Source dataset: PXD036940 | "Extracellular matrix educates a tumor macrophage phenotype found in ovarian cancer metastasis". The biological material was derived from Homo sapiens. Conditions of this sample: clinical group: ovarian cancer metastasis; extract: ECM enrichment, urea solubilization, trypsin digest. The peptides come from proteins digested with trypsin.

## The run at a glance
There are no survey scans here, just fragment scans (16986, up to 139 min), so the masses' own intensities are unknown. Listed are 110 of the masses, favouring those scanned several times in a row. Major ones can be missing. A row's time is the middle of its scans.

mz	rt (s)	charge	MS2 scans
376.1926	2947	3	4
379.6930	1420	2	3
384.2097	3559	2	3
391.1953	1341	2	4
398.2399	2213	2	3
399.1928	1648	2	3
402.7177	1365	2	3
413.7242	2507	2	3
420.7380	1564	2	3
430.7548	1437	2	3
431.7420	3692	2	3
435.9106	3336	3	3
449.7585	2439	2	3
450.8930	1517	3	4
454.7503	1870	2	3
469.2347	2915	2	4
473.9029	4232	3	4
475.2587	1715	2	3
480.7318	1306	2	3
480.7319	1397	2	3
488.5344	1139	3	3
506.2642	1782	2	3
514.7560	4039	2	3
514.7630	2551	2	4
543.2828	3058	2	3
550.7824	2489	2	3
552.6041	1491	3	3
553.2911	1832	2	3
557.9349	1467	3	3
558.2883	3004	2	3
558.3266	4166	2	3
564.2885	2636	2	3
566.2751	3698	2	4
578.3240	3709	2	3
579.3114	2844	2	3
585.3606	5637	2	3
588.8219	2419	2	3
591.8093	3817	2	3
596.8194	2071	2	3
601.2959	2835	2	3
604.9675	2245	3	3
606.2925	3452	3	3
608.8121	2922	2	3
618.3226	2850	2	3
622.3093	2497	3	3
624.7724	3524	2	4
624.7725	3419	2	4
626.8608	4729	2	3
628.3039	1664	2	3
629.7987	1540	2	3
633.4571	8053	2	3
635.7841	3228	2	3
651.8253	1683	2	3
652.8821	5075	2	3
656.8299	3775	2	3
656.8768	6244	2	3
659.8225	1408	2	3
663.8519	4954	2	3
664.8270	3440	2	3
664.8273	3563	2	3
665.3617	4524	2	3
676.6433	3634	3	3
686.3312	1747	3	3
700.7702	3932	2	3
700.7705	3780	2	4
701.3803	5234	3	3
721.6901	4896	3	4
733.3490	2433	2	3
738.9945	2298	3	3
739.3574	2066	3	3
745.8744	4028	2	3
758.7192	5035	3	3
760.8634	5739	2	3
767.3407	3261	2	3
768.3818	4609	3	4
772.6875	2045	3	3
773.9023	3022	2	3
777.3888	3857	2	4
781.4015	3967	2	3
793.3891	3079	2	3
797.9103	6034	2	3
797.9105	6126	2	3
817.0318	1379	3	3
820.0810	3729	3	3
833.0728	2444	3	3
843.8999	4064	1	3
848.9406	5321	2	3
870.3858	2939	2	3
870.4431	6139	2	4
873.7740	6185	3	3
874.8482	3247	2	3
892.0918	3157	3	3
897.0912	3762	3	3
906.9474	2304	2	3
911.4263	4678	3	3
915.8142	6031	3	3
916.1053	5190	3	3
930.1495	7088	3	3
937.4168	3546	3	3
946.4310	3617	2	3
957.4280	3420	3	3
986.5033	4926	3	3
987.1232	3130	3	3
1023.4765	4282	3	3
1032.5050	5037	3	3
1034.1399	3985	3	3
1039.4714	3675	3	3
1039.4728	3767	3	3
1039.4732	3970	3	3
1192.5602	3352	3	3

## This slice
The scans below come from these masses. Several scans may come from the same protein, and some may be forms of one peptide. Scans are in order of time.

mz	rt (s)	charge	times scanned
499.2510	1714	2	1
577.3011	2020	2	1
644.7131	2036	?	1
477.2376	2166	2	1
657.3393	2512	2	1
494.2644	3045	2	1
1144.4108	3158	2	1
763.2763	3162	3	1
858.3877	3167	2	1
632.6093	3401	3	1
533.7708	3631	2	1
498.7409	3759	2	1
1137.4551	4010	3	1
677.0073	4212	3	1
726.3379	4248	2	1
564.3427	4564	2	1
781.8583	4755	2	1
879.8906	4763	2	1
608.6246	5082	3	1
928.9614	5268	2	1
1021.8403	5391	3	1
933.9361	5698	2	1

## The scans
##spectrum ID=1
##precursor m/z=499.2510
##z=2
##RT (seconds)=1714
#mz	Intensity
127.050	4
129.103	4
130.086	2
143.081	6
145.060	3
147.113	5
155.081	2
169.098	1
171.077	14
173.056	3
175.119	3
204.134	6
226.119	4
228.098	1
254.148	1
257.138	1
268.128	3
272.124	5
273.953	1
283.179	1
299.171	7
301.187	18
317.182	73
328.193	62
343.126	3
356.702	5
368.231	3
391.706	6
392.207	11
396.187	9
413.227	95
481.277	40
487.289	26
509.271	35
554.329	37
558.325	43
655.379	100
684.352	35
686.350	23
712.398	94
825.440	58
Ions assigned:
147.11: y1 +K
204.13: y2 +G
317.18: y3 +P(+15.99)
487.29: y5 +GL
558.33: y6 +A
655.38: y7 +P
328.19: y7 2+
712.40: y8 +G
356.70: y8 2+
825.44: y9 +P(+15.99)
413.23: y9 2+
173.06: b2 +GD
343.13: b4 +P(+15.99)G
129.10: y1-H2O
130.09: y1-NH3
299.17: y3-H2O
145.06: a2
143.08: int. P(+15.99)G-CO
155.08: int. GP
169.10: int. PA
171.08: int. P(+15.99)G
226.12: int. GPA
268.13: int. P(+15.99)GP
396.19: int. P(+15.99)GPAG
509.27: int. P(+15.99)GPAGL
Peptide: GDP(+15.99)GPAGLP(+15.99)GK 75% or another sequence or form 25%
Source protein: Collagen alpha-1(V) chain (COL5A1, P20908), if the peptide is right

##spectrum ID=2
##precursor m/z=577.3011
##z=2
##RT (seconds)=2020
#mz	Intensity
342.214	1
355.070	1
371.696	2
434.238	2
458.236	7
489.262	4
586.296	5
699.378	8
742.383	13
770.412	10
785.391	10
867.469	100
Ions assigned:
458.24: y4
586.30: y5 +Q
699.38: y6 +L
770.41: y7 +A
867.47: y8 +P
434.24: y8 2+
489.26: y9-H2O 2+
Peptide: ASQPALQGPER 99%
Source protein: Basement membrane-specific heparan sulfate proteoglycan core protein (HSPG2, P98160)

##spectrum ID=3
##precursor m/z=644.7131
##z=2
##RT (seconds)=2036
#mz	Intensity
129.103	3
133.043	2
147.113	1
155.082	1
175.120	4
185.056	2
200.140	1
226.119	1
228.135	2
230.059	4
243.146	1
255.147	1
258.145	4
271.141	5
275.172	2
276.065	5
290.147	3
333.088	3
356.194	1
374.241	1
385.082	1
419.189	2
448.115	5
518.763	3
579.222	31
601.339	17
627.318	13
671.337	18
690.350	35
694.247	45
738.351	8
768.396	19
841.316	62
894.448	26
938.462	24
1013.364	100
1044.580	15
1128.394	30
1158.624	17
Ions assigned:
175.12: y1 +R
290.15: y2 +D
419.19: y3 +E
579.22: y4 +C(+57.02)
694.25: y5 +D
841.32: y6 +F
1013.36: y8 +GD
1128.39: y9 +D
276.07: b2 +C(+57.02)D
333.09: b3 +G
448.12: b4 +D
133.04: a1
Peptide: C(+57.02)DGDFDC(+57.02)EDR 99%
Source protein: Basement membrane-specific heparan sulfate proteoglycan core protein (HSPG2, P98160)

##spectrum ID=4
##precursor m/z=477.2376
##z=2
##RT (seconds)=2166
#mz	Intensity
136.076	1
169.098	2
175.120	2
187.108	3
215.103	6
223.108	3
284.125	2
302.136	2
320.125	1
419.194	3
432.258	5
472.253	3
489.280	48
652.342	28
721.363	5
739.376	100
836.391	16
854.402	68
Ions assigned:
175.12: y1 +R
432.26: y4 +GSL
489.28: y5 +G
652.34: y6 +Y
739.38: y7 +S
854.40: y8 +D
215.10: b2 +VD
302.14: b3 +S
472.25: y5-NH3
721.36: y7-H2O
836.39: y8-H2O
419.19: y8-NH3 2+
284.13: b3-H2O
187.11: a2
136.08: Imm-Y
Peptide: VDSYGGSLR 99%
Source protein: Basement membrane-specific heparan sulfate proteoglycan core protein (HSPG2, P98160)

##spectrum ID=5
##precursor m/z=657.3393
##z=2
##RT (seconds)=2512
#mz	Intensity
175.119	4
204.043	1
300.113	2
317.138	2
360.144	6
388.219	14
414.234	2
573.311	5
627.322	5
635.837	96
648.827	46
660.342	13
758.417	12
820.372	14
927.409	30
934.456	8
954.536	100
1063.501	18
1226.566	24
Ions assigned:
175.12: y1 +R
758.42: y6
954.54: y8 +PV
204.04: b1 +(+43.01)-C(+57.02)
360.14: b2 +R
927.41: b7
648.83: parent-NH3 2+
Peptide: (+43.01)-C(+57.02)RPVNQEIVR 90%
Source protein: Basement membrane-specific heparan sulfate proteoglycan core protein (HSPG2, P98160)

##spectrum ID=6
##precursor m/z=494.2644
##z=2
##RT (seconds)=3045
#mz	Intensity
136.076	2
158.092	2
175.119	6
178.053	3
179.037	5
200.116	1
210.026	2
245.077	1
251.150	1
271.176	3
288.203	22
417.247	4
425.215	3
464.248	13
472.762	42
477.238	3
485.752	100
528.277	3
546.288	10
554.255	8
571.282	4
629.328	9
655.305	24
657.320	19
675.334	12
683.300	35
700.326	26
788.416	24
Ions assigned:
175.12: y1 +R
288.20: y2 +I
417.25: y3 +E
546.29: y4 +E
675.33: y5 +E
788.42: y6 +I
200.12: b1 +(+43.01)-R
571.28: b4 +IEE
700.33: b5 +E
158.09: y1-NH3
271.18: y2-NH3
528.28: y4-H2O
657.32: y5-H2O
425.22: b3-NH3
554.26: b4-NH3
683.30: b5-NH3
485.75: parent-NH3 2+
Peptide: (+43.01)-RIEEEIR 55% or (+43.01)-RLEEELR 15% or (+43.01)-RLEEEIR 15%
These differ only by I and L, which have the same mass.
Source protein: Plectin (PLEC, Q15149) (or a close relative)

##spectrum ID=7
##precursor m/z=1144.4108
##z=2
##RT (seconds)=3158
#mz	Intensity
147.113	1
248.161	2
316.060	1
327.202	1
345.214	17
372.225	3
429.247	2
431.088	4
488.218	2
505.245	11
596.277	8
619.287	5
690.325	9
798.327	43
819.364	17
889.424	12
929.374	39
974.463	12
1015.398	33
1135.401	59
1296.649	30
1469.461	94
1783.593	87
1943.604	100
Ions assigned:
147.11: y1 +K
248.16: y2 +T
345.21: y3 +P
505.25: y4 +C(+57.02)
619.29: y5 +N
690.33: y6 +A
819.36: y7 +E
596.28: y10 2+ +RTD
798.33: y13 2+ +C(+57.02)ED
929.37: y15 2+ +FD
1015.40: y17 2+ +GD
316.06: b3 +C(+39.99)DG
431.09: b4 +D
1469.46: b12
1783.59: b15 +EAN
1943.60: b16 +C(+57.02)
327.20: y3-H2O
488.22: y4-NH3
1135.40: parent-H2O 2+
Peptide: C(+39.99)DGDFDC(+57.02)EDRTDEANC(+57.02)PTK 75% or another sequence or form 25%
Source protein: Basement membrane-specific heparan sulfate proteoglycan core protein (HSPG2, P98160), if the peptide is right

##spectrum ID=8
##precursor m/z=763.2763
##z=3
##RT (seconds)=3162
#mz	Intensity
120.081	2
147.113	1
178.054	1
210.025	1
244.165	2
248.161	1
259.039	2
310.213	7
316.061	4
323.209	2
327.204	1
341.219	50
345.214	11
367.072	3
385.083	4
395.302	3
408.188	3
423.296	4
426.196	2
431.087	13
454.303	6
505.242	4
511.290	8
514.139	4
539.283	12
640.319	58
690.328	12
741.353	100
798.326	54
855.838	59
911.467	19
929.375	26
Ions assigned:
147.11: y1 +K
248.16: y2 +T
345.21: y3 +P
505.24: y4 +C(+57.02)
690.33: y6 +AN
798.33: y13 2+
855.84: y14 2+ +D
929.38: y15 2+ +F
259.04: b2 +C(+39.99)D
316.06: b3 +G
431.09: b4 +D
327.20: y3-H2O
120.08: Imm-F
Peptide: C(+39.99)DGDFDC(+57.02)EDRTDEANC(+57.02)PTK 75% or another sequence or form 25%
Source protein: Basement membrane-specific heparan sulfate proteoglycan core protein (HSPG2, P98160), if the peptide is right

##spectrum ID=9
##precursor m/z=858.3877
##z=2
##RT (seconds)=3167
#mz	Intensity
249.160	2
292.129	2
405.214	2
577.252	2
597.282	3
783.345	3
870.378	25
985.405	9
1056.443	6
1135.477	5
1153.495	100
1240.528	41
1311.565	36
Ions assigned:
597.28: y4
783.35: y6 +GE
870.38: y7 +S
985.41: y8 +D
1056.44: y9 +A
1153.50: y10 +P
577.25: y10 2+
1240.53: y11 +S
1311.57: y12 +A
405.21: b3 +LYQ
1135.48: y10-H2O
249.16: a2
292.13: int. YQ
Peptide: LYQASPADSGEYVC(+57.02)R 99%
Source protein: Basement membrane-specific heparan sulfate proteoglycan core protein (HSPG2, P98160)

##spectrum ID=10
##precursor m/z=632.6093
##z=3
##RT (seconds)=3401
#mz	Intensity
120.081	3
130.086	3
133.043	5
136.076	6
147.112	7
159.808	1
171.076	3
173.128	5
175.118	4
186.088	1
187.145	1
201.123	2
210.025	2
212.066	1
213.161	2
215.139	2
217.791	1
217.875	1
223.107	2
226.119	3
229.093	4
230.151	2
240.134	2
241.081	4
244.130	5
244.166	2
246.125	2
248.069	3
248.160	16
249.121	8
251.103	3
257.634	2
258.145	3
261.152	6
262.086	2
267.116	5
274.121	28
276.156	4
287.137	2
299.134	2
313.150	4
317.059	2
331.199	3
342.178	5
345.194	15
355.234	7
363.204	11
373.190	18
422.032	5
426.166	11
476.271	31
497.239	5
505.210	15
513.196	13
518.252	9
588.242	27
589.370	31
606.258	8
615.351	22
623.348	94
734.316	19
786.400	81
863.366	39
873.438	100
Ions assigned:
147.11: y1 +K
248.16: y2 +T
476.27: y4 +N(+0.98)I
623.35: y5 +F
786.40: y6 +Y
873.44: y7 +S
244.13: b2 +KD
505.21: b4 +TC(+57.02)
606.26: b5 +T
734.32: b6 +Q
863.37: b7 +E
130.09: y1-NH3
230.15: y2-H2O
226.12: b2-H2O
588.24: b5-H2O
187.15: int. IT-CO
215.14: int. IT
223.11: int. SY-CO
248.07: int. C(+57.02)S
251.10: int. SY
262.09: int. TC(+57.02)
426.17: int. YFN(+0.98)
513.20: int. SYFN(+0.98)
120.08: Imm-F
133.04: Imm-C(cam)
136.08: Imm-Y
Peptide: KDTC(+57.02)TQEC(+57.02)SYFN(+0.98)ITK 95%
Source protein: Integrin beta-1 (ITGB1, P05556)

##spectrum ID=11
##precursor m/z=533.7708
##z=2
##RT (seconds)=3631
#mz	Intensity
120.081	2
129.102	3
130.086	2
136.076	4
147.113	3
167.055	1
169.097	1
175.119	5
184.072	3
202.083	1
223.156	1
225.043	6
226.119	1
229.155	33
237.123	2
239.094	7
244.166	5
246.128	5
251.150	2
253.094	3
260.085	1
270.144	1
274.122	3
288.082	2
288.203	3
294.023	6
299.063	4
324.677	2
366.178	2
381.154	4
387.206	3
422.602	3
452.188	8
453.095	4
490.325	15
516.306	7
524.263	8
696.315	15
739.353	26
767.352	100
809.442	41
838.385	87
Ions assigned:
229.16: y2 +PI
274.12: b2 +C(+57.02)L
387.21: b3 +I
524.26: b4 +H
696.32: b6 +DG
767.35: b7 +A
838.39: b8 +A
246.13: a2
739.35: a7
169.10: int. AP
223.16: int. IH-CO
251.15: int. IH
253.09: int. HD
366.18: int. IHD
381.15: int. HDGA
Peptide: C(+57.02)LIHDGAAPI 99%
Source protein: Basement membrane-specific heparan sulfate proteoglycan core protein (HSPG2, P98160)

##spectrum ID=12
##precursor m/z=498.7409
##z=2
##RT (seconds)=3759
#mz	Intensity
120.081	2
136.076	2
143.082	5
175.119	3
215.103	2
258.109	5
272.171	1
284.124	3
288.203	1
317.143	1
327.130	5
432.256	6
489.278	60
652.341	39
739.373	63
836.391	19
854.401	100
Against scan 4, this peptide measures about 43.01 Da heavier. Shared peaks include scan 4's y1, y4, y5, y6, y7 and y8. Shifted by that mass: scan 4's b2 to 258.11.
Ions assigned:
175.12: y1 +R
288.20: y2 +L
432.26: y4 +GS
489.28: y5 +G
652.34: y6 +Y
739.37: y7 +S
854.40: y8 +D
143.08: b1 +(+43.01)-V
258.11: b2 +D
836.39: y8-H2O
327.13: b3-H2O
317.14: a3
136.08: Imm-Y
Peptide: (+43.01)-VDSYGGSLR 80% or another sequence or form 20%
Source protein: Basement membrane-specific heparan sulfate proteoglycan core protein (HSPG2, P98160), if the peptide is right

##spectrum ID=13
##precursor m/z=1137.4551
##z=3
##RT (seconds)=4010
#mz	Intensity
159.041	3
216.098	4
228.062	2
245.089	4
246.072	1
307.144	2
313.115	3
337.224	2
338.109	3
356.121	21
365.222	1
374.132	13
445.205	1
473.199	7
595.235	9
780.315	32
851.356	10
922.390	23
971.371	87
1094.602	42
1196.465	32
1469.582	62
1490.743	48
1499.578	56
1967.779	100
Ions assigned:
307.14: y2 +C(+57.02)K
595.24: y4 +C(+57.02)Q
780.32: y6 +GQ
851.36: y7 +A
922.39: y8 +A
1499.58: y13
1469.58: y27 2+
159.04: b1 +(+43.01)-D
246.07: b2 +S
374.13: b3 +Q
473.20: b4 +V
228.06: b2-H2O
356.12: b3-H2O
445.21: a4
216.10: int. SQ
365.22: int. PGPI
Peptide: (+43.01)-DSQVPGPIGC(+57.02)NC(+57.02)DPQGSVSSQC(+57.02)DAAGQC(+57.02)QC(+57.02)K 35% or another sequence or form 65%
Source protein: Basement membrane-specific heparan sulfate proteoglycan core protein (HSPG2, P98160), if the peptide is right

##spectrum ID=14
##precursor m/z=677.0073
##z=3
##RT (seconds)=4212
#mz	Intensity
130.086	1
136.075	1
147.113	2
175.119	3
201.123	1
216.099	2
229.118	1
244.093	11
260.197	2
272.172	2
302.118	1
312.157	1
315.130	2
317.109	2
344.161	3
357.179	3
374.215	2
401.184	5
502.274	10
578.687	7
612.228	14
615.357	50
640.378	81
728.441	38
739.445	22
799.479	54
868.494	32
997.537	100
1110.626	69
Ions assigned:
175.12: y1 +R
374.22: y3 +QA
502.27: y4 +Q
615.36: y5 +L
728.44: y6 +I
799.48: y7 +A
302.12: b3 +GPM(+15.99)
401.18: b4 +V
344.16: int. PM(+15.99)V
Peptide: GPM(+15.99)VSAQESQAQAILQQAR 20% or GP(+15.99)MVSAQESQAQAILQQAR 15% or another sequence or form 65%
These differ only in where the modification sits.
Source protein: Collagen alpha-1(V) chain (COL5A1, P20908), if the peptide is right

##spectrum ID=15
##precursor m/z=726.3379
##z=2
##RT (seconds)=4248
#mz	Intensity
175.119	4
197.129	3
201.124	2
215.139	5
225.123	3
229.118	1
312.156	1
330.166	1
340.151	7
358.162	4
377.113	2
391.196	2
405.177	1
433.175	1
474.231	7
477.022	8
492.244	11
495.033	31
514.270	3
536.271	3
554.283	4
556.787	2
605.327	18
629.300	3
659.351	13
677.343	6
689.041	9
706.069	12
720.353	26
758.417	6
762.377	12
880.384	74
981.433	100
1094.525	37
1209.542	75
Ions assigned:
175.12: y1 +R
391.20: y3 +TD
492.24: y4 +T
605.33: y5 +I
720.35: y6 +N(+0.98)
880.38: y7 +C(+57.02)
981.43: y8 +T
1094.53: y9 +L
1209.54: y10 +D
358.16: b3 +ELD
474.23: y4-H2O
225.12: b2-H2O
340.15: b3-H2O
554.28: b5-H2O
215.14: a2
330.17: a3
201.12: int. LD-CO
229.12: int. LD
377.11: int. TC(+57.02)N(+0.98)
Peptide: ELDLTC(+57.02)N(+0.98)ITTDR 99%
Source protein: Prostaglandin F2 receptor negative regulator (PTGFRN, Q9P2B2)

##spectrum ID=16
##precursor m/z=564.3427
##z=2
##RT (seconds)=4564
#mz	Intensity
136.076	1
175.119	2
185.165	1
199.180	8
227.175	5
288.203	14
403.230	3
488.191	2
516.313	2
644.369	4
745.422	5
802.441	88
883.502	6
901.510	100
Ions assigned:
175.12: y1 +R
288.20: y2 +L
403.23: y3 +D
516.31: y4 +I
644.37: y5 +Q
745.42: y6 +T
802.44: y7 +G
901.51: y8 +V
227.18: b2 +LL
883.50: y8-H2O
199.18: a2
Peptide: LLVGTQIDLR 99%
Source protein: Cell division control protein 42 homolog (CDC42, P60953)

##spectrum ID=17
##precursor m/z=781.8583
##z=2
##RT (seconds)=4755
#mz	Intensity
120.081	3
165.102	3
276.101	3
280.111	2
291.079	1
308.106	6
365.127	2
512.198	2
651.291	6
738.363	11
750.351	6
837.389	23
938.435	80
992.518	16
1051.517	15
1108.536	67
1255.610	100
Ions assigned:
651.29: y5
750.35: y6 +V
837.39: y7 +S
938.44: y8 +T
1051.52: y9 +I
1108.54: y10 +G
1255.61: y11 +F
308.11: b2 +FC(+57.02)
512.20: b4 +FG
280.11: a2
365.13: int. C(+57.02)FG
120.08: Imm-F
Peptide: FC(+57.02)FGITSVC(+57.02)QSTR 99%
Source protein: Basement membrane-specific heparan sulfate proteoglycan core protein (HSPG2, P98160)

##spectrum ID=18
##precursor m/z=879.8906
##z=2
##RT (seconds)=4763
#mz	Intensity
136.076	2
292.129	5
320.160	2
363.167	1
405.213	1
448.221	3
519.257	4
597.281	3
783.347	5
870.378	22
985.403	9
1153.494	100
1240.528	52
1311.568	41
Compared with scan 9, the neutral mass is about 43.01 Da heavier. Shared peaks include scan 9's y4, y6, y7, y8, y10, y11 and y12. Shifted by that mass: that scan's b3 to 448.22.
Ions assigned:
597.28: y4
783.35: y6 +GE
870.38: y7 +S
985.40: y8 +D
1153.49: y10 +PA
1240.53: y11 +S
1311.57: y12 +A
320.16: b2 +(+43.01)-LY
448.22: b3 +Q
519.26: b4 +A
292.13: int. YQ
363.17: int. YQA
136.08: Imm-Y
Peptide: (+43.01)-LYQASPADSGEYVC(+57.02)R 85% or another sequence or form 15%
Source protein: Basement membrane-specific heparan sulfate proteoglycan core protein (HSPG2, P98160)

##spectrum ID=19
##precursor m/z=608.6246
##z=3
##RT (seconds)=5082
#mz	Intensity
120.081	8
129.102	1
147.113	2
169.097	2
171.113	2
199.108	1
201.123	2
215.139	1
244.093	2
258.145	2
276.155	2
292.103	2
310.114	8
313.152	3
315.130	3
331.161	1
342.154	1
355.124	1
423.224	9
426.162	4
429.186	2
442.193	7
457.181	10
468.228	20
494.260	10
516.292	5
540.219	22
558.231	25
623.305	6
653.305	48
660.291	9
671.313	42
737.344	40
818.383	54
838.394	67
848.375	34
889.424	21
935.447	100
Ions assigned:
147.11: y1 +K
276.16: y2 +E
423.22: y3 +F
494.26: y4 +A
623.31: y5 +E
737.34: y6 +N
838.39: y7 +T
935.45: y8 +P
468.23: y8 2+
310.11: b3 +DGH
457.18: b4 +F
558.23: b5 +T
671.31: b6 +L
818.38: b7 +F
889.42: b8 +A
129.10: y1-H2O
258.15: y2-H2O
292.10: b3-H2O
540.22: b5-H2O
653.31: b6-H2O
429.19: a4
169.10: int. AP
171.11: int. PT-CO
199.11: int. PT
215.14: int. TL
244.09: int. NE
313.15: int. PTN
315.13: int. NEA
342.15: int. GHF
442.19: int. PTNE
120.08: Imm-F
Peptide: DGHFTLFAPTNEAFEK 99%
Source protein: Periostin (POSTN, Q15063)

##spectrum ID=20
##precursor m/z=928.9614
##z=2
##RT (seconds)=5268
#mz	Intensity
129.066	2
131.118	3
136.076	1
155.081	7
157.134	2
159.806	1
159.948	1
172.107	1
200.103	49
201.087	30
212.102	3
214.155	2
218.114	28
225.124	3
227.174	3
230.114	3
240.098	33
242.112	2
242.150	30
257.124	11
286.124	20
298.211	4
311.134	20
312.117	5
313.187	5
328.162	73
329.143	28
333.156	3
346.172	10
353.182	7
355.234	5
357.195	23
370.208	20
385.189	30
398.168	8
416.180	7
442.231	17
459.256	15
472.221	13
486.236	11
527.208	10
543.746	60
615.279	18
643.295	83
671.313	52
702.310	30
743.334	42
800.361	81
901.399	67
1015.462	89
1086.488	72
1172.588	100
Ions assigned:
218.11: y2 +QA
346.17: y3 +Q
459.26: y4 +L
155.08: b2 +GP
286.12: b3 +M
385.19: b4 +V
472.22: b5 +S
671.31: b7 +AQ
800.36: b8 +E
1086.49: b11 +SQA
200.10: y2-H2O
201.09: y2-NH3
328.16: y3-H2O
329.14: y3-NH3
442.23: y4-NH3
357.20: a4
298.21: int. AIL
313.19: int. QAI
355.23: int. ILQ
370.21: int. LQQ
416.18: int. SAQE
486.24: int. PMVSA
Peptide: GPMVSAQESQAQAILQQA 99%
Source protein: Collagen alpha-1(V) chain (COL5A1, P20908)

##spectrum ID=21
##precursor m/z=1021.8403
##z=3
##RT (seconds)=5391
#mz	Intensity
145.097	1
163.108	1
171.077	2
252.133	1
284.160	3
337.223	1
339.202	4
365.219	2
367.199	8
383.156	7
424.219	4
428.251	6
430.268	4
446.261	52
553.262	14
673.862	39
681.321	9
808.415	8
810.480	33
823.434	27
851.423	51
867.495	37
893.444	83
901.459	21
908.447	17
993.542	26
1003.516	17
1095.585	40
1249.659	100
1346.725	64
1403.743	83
Ions assigned:
430.27: y4
810.48: y8
867.50: y9 +G
1095.59: y11 +PM
1249.66: y13 +PG
1346.73: y14 +P
673.86: y14 2+
1403.74: y15 +G
808.42: y17 2+ +PD
893.44: y19 2+ +P(+15.99)G
284.16: b3 +GIP(+15.99)
851.42: b9
908.45: b10 +G
1003.52: b11-H2O
823.43: a9
171.08: int. P(+15.99)G
252.13: int. GPP
367.20: int. P(+15.99)GPV
383.16: int. P(+15.99)GPD
424.22: int. P(+15.99)GPVG
553.26: int. P(+15.99)GPVGE
Peptide: GIP(+15.99)GPVGEQGLP(+15.99)GSP(+15.99)GPDGPPGPMGPP(+15.99)GLP(+15.99)GLK 35% or another sequence or form 65%
Source protein: Collagen alpha-1(V) chain (COL5A1, P20908), if the peptide is right

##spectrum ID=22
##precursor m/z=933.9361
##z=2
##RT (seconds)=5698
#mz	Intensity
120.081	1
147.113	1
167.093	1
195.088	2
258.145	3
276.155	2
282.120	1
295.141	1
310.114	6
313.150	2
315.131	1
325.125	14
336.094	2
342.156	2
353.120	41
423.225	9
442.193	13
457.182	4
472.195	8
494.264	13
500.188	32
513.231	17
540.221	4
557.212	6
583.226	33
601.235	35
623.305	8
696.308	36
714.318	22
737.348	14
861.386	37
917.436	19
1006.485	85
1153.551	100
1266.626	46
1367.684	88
Compared with scan 19, this peptide measures about 43.01 Da heavier. Recurring here: that scan's y1, y2, y3, y4, y5 and y6. Moved by the same mass: that scan's b3 to 353.12, b4 to 500.19, b5 to 601.24, b6 to 714.32, b7 to 861.39.
Ions assigned:
147.11: y1 +K
276.16: y2 +E
423.23: y3 +F
494.26: y4 +A
623.31: y5 +E
737.35: y6 +N
1006.49: y9 +APT
1153.55: y10 +F
1266.63: y11 +L
1367.68: y12 +T
353.12: b3 +(+43.01)-DGH
500.19: b4 +F
601.24: b5 +T
714.32: b6 +L
861.39: b7 +F
258.15: y2-H2O
917.44: y8-H2O
583.23: b5-H2O
696.31: b6-H2O
325.13: a3
472.20: a4
167.09: int. GH-CO
195.09: int. GH
295.14: int. PTN-H2O
313.15: int. PTN
315.13: int. NEA
342.16: int. GHF
442.19: int. PTNE
513.23: int. PTNEA
120.08: Imm-F
Peptide: (+43.01)-DGHFTLFAPTNEAFEK 90%
Source protein: Periostin (POSTN, Q15063)

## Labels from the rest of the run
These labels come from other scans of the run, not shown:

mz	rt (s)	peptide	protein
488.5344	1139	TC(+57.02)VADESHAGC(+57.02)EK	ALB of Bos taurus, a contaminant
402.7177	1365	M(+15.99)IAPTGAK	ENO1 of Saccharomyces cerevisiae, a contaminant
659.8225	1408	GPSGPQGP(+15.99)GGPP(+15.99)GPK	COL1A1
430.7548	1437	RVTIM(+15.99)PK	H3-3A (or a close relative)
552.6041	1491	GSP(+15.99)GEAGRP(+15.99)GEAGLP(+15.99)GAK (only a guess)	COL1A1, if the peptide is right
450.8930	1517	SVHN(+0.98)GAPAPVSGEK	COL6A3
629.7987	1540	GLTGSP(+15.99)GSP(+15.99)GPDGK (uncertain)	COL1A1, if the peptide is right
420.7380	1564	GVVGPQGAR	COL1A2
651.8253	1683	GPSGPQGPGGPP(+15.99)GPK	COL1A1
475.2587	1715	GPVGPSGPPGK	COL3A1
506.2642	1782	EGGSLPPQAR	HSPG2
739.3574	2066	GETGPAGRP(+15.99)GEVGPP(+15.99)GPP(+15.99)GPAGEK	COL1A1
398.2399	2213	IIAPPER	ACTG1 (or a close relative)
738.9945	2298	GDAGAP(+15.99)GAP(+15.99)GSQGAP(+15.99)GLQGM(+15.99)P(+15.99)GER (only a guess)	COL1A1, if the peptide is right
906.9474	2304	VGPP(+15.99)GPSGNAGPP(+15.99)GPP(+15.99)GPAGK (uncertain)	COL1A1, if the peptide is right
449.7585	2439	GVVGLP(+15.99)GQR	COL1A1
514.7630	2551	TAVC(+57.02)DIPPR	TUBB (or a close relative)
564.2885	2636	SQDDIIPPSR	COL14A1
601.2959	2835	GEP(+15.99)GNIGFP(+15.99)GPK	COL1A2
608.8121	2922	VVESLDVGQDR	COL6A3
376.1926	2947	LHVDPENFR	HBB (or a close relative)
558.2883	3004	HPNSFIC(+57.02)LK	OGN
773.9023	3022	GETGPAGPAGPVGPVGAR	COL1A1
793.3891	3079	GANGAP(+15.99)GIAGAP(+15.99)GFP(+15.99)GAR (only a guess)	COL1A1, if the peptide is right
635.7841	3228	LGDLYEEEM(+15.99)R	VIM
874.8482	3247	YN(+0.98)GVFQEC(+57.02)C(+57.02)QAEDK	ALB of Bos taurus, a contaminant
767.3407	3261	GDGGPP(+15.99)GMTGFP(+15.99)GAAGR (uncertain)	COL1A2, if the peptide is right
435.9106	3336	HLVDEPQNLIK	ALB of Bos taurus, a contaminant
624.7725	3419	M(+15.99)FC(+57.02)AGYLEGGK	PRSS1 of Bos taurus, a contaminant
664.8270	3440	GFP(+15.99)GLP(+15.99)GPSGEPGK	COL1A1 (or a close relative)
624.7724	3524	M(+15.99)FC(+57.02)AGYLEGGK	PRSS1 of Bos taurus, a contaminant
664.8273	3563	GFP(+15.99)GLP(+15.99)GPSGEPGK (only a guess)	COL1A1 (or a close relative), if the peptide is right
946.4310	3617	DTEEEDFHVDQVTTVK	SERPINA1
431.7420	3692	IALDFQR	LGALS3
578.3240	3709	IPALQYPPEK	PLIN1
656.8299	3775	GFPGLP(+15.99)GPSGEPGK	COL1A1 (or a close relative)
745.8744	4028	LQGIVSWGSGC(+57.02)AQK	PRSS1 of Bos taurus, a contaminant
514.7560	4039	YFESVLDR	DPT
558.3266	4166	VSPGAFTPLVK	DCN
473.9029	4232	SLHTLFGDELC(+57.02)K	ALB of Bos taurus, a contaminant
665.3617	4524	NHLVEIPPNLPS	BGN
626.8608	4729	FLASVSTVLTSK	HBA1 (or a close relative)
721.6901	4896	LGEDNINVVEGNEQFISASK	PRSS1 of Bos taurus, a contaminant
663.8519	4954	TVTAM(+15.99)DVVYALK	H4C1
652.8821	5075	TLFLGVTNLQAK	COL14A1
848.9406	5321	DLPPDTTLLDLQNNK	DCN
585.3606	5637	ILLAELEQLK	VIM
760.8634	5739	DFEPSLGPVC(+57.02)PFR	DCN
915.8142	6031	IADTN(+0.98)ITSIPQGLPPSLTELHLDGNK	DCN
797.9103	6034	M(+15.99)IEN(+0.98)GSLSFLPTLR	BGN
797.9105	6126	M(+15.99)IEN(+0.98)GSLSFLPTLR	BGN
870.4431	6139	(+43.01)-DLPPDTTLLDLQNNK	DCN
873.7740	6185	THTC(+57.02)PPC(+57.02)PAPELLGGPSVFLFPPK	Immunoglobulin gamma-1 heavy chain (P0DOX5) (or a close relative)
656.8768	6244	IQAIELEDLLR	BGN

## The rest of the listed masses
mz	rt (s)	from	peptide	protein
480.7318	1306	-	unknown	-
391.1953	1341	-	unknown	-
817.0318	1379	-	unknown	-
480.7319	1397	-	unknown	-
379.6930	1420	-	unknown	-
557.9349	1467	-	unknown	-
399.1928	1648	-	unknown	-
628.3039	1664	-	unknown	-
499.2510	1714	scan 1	GDP(+15.99)GPAGLP(+15.99)GK (uncertain)	COL5A1, if the peptide is right
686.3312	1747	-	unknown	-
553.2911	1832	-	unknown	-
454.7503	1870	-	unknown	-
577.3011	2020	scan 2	ASQPALQGPER	HSPG2
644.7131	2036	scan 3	C(+57.02)DGDFDC(+57.02)EDR	HSPG2
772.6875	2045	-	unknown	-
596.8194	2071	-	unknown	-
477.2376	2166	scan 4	VDSYGGSLR	HSPG2
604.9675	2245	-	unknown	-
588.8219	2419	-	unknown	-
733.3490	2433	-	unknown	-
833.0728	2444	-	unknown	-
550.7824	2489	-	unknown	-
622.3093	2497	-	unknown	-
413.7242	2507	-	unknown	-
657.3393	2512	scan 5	(+43.01)-C(+57.02)RPVNQEIVR	HSPG2
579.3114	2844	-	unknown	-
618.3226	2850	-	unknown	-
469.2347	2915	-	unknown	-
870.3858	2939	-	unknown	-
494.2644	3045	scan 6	(+43.01)-RIEEEIR (I or L uncertain)	PLEC (or a close relative)
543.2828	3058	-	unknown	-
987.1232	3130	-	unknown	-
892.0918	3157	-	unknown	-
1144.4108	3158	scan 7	C(+39.99)DGDFDC(+57.02)EDRTDEANC(+57.02)PTK (uncertain)	HSPG2, if the peptide is right
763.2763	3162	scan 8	C(+39.99)DGDFDC(+57.02)EDRTDEANC(+57.02)PTK (uncertain)	HSPG2, if the peptide is right
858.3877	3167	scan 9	LYQASPADSGEYVC(+57.02)R	HSPG2
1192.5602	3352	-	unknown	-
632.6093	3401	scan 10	KDTC(+57.02)TQEC(+57.02)SYFN(+0.98)ITK	ITGB1
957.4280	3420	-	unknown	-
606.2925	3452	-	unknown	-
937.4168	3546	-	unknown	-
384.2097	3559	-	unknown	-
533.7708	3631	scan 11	C(+57.02)LIHDGAAPI	HSPG2
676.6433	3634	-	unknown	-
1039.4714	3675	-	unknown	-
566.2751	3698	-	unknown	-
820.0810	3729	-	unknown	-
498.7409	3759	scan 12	(+43.01)-VDSYGGSLR (uncertain)	HSPG2, if the peptide is right
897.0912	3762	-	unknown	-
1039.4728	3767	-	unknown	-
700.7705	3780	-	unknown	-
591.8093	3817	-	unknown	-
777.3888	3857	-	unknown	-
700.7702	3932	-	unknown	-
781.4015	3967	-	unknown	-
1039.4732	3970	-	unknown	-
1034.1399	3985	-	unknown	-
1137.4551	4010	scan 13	(+43.01)-DSQVPGPIGC(+57.02)NC(+57.02)DPQGSVSSQC(+57.02)DAAGQC(+57.02)QC(+57.02)K (only a guess)	HSPG2, if the peptide is right
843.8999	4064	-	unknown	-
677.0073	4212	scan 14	GPM(+15.99)VSAQESQAQAILQQAR (only a guess)	COL5A1, if the peptide is right
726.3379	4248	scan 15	ELDLTC(+57.02)N(+0.98)ITTDR	PTGFRN
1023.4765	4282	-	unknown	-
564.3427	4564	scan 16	LLVGTQIDLR	CDC42
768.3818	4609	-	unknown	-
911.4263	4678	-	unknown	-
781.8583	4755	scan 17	FC(+57.02)FGITSVC(+57.02)QSTR	HSPG2
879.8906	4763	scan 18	(+43.01)-LYQASPADSGEYVC(+57.02)R	HSPG2
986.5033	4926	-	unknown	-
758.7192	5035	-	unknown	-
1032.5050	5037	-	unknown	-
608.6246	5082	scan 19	DGHFTLFAPTNEAFEK	POSTN
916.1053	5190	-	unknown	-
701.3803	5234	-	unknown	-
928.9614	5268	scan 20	GPMVSAQESQAQAILQQA	COL5A1
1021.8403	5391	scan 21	GIP(+15.99)GPVGEQGLP(+15.99)GSP(+15.99)GPDGPPGPMGPP(+15.99)GLP(+15.99)GLK (only a guess)	COL5A1, if the peptide is right
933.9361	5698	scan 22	(+43.01)-DGHFTLFAPTNEAFEK	POSTN
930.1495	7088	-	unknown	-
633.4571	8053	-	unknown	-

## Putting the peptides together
- Scans 2, 3, 4, 5, 9, 11, 17 and 18: 7 peptides of Basement membrane-specific heparan sulfate proteoglycan core protein (HSPG2, P98160). These scans cover residues 344-353, 522-534, 607-615, 869-878, 1446-1456, 2394-2408 and 3043-3052 of its 4391 residues. Scans 7, 8, 12 and 13 may belong here too.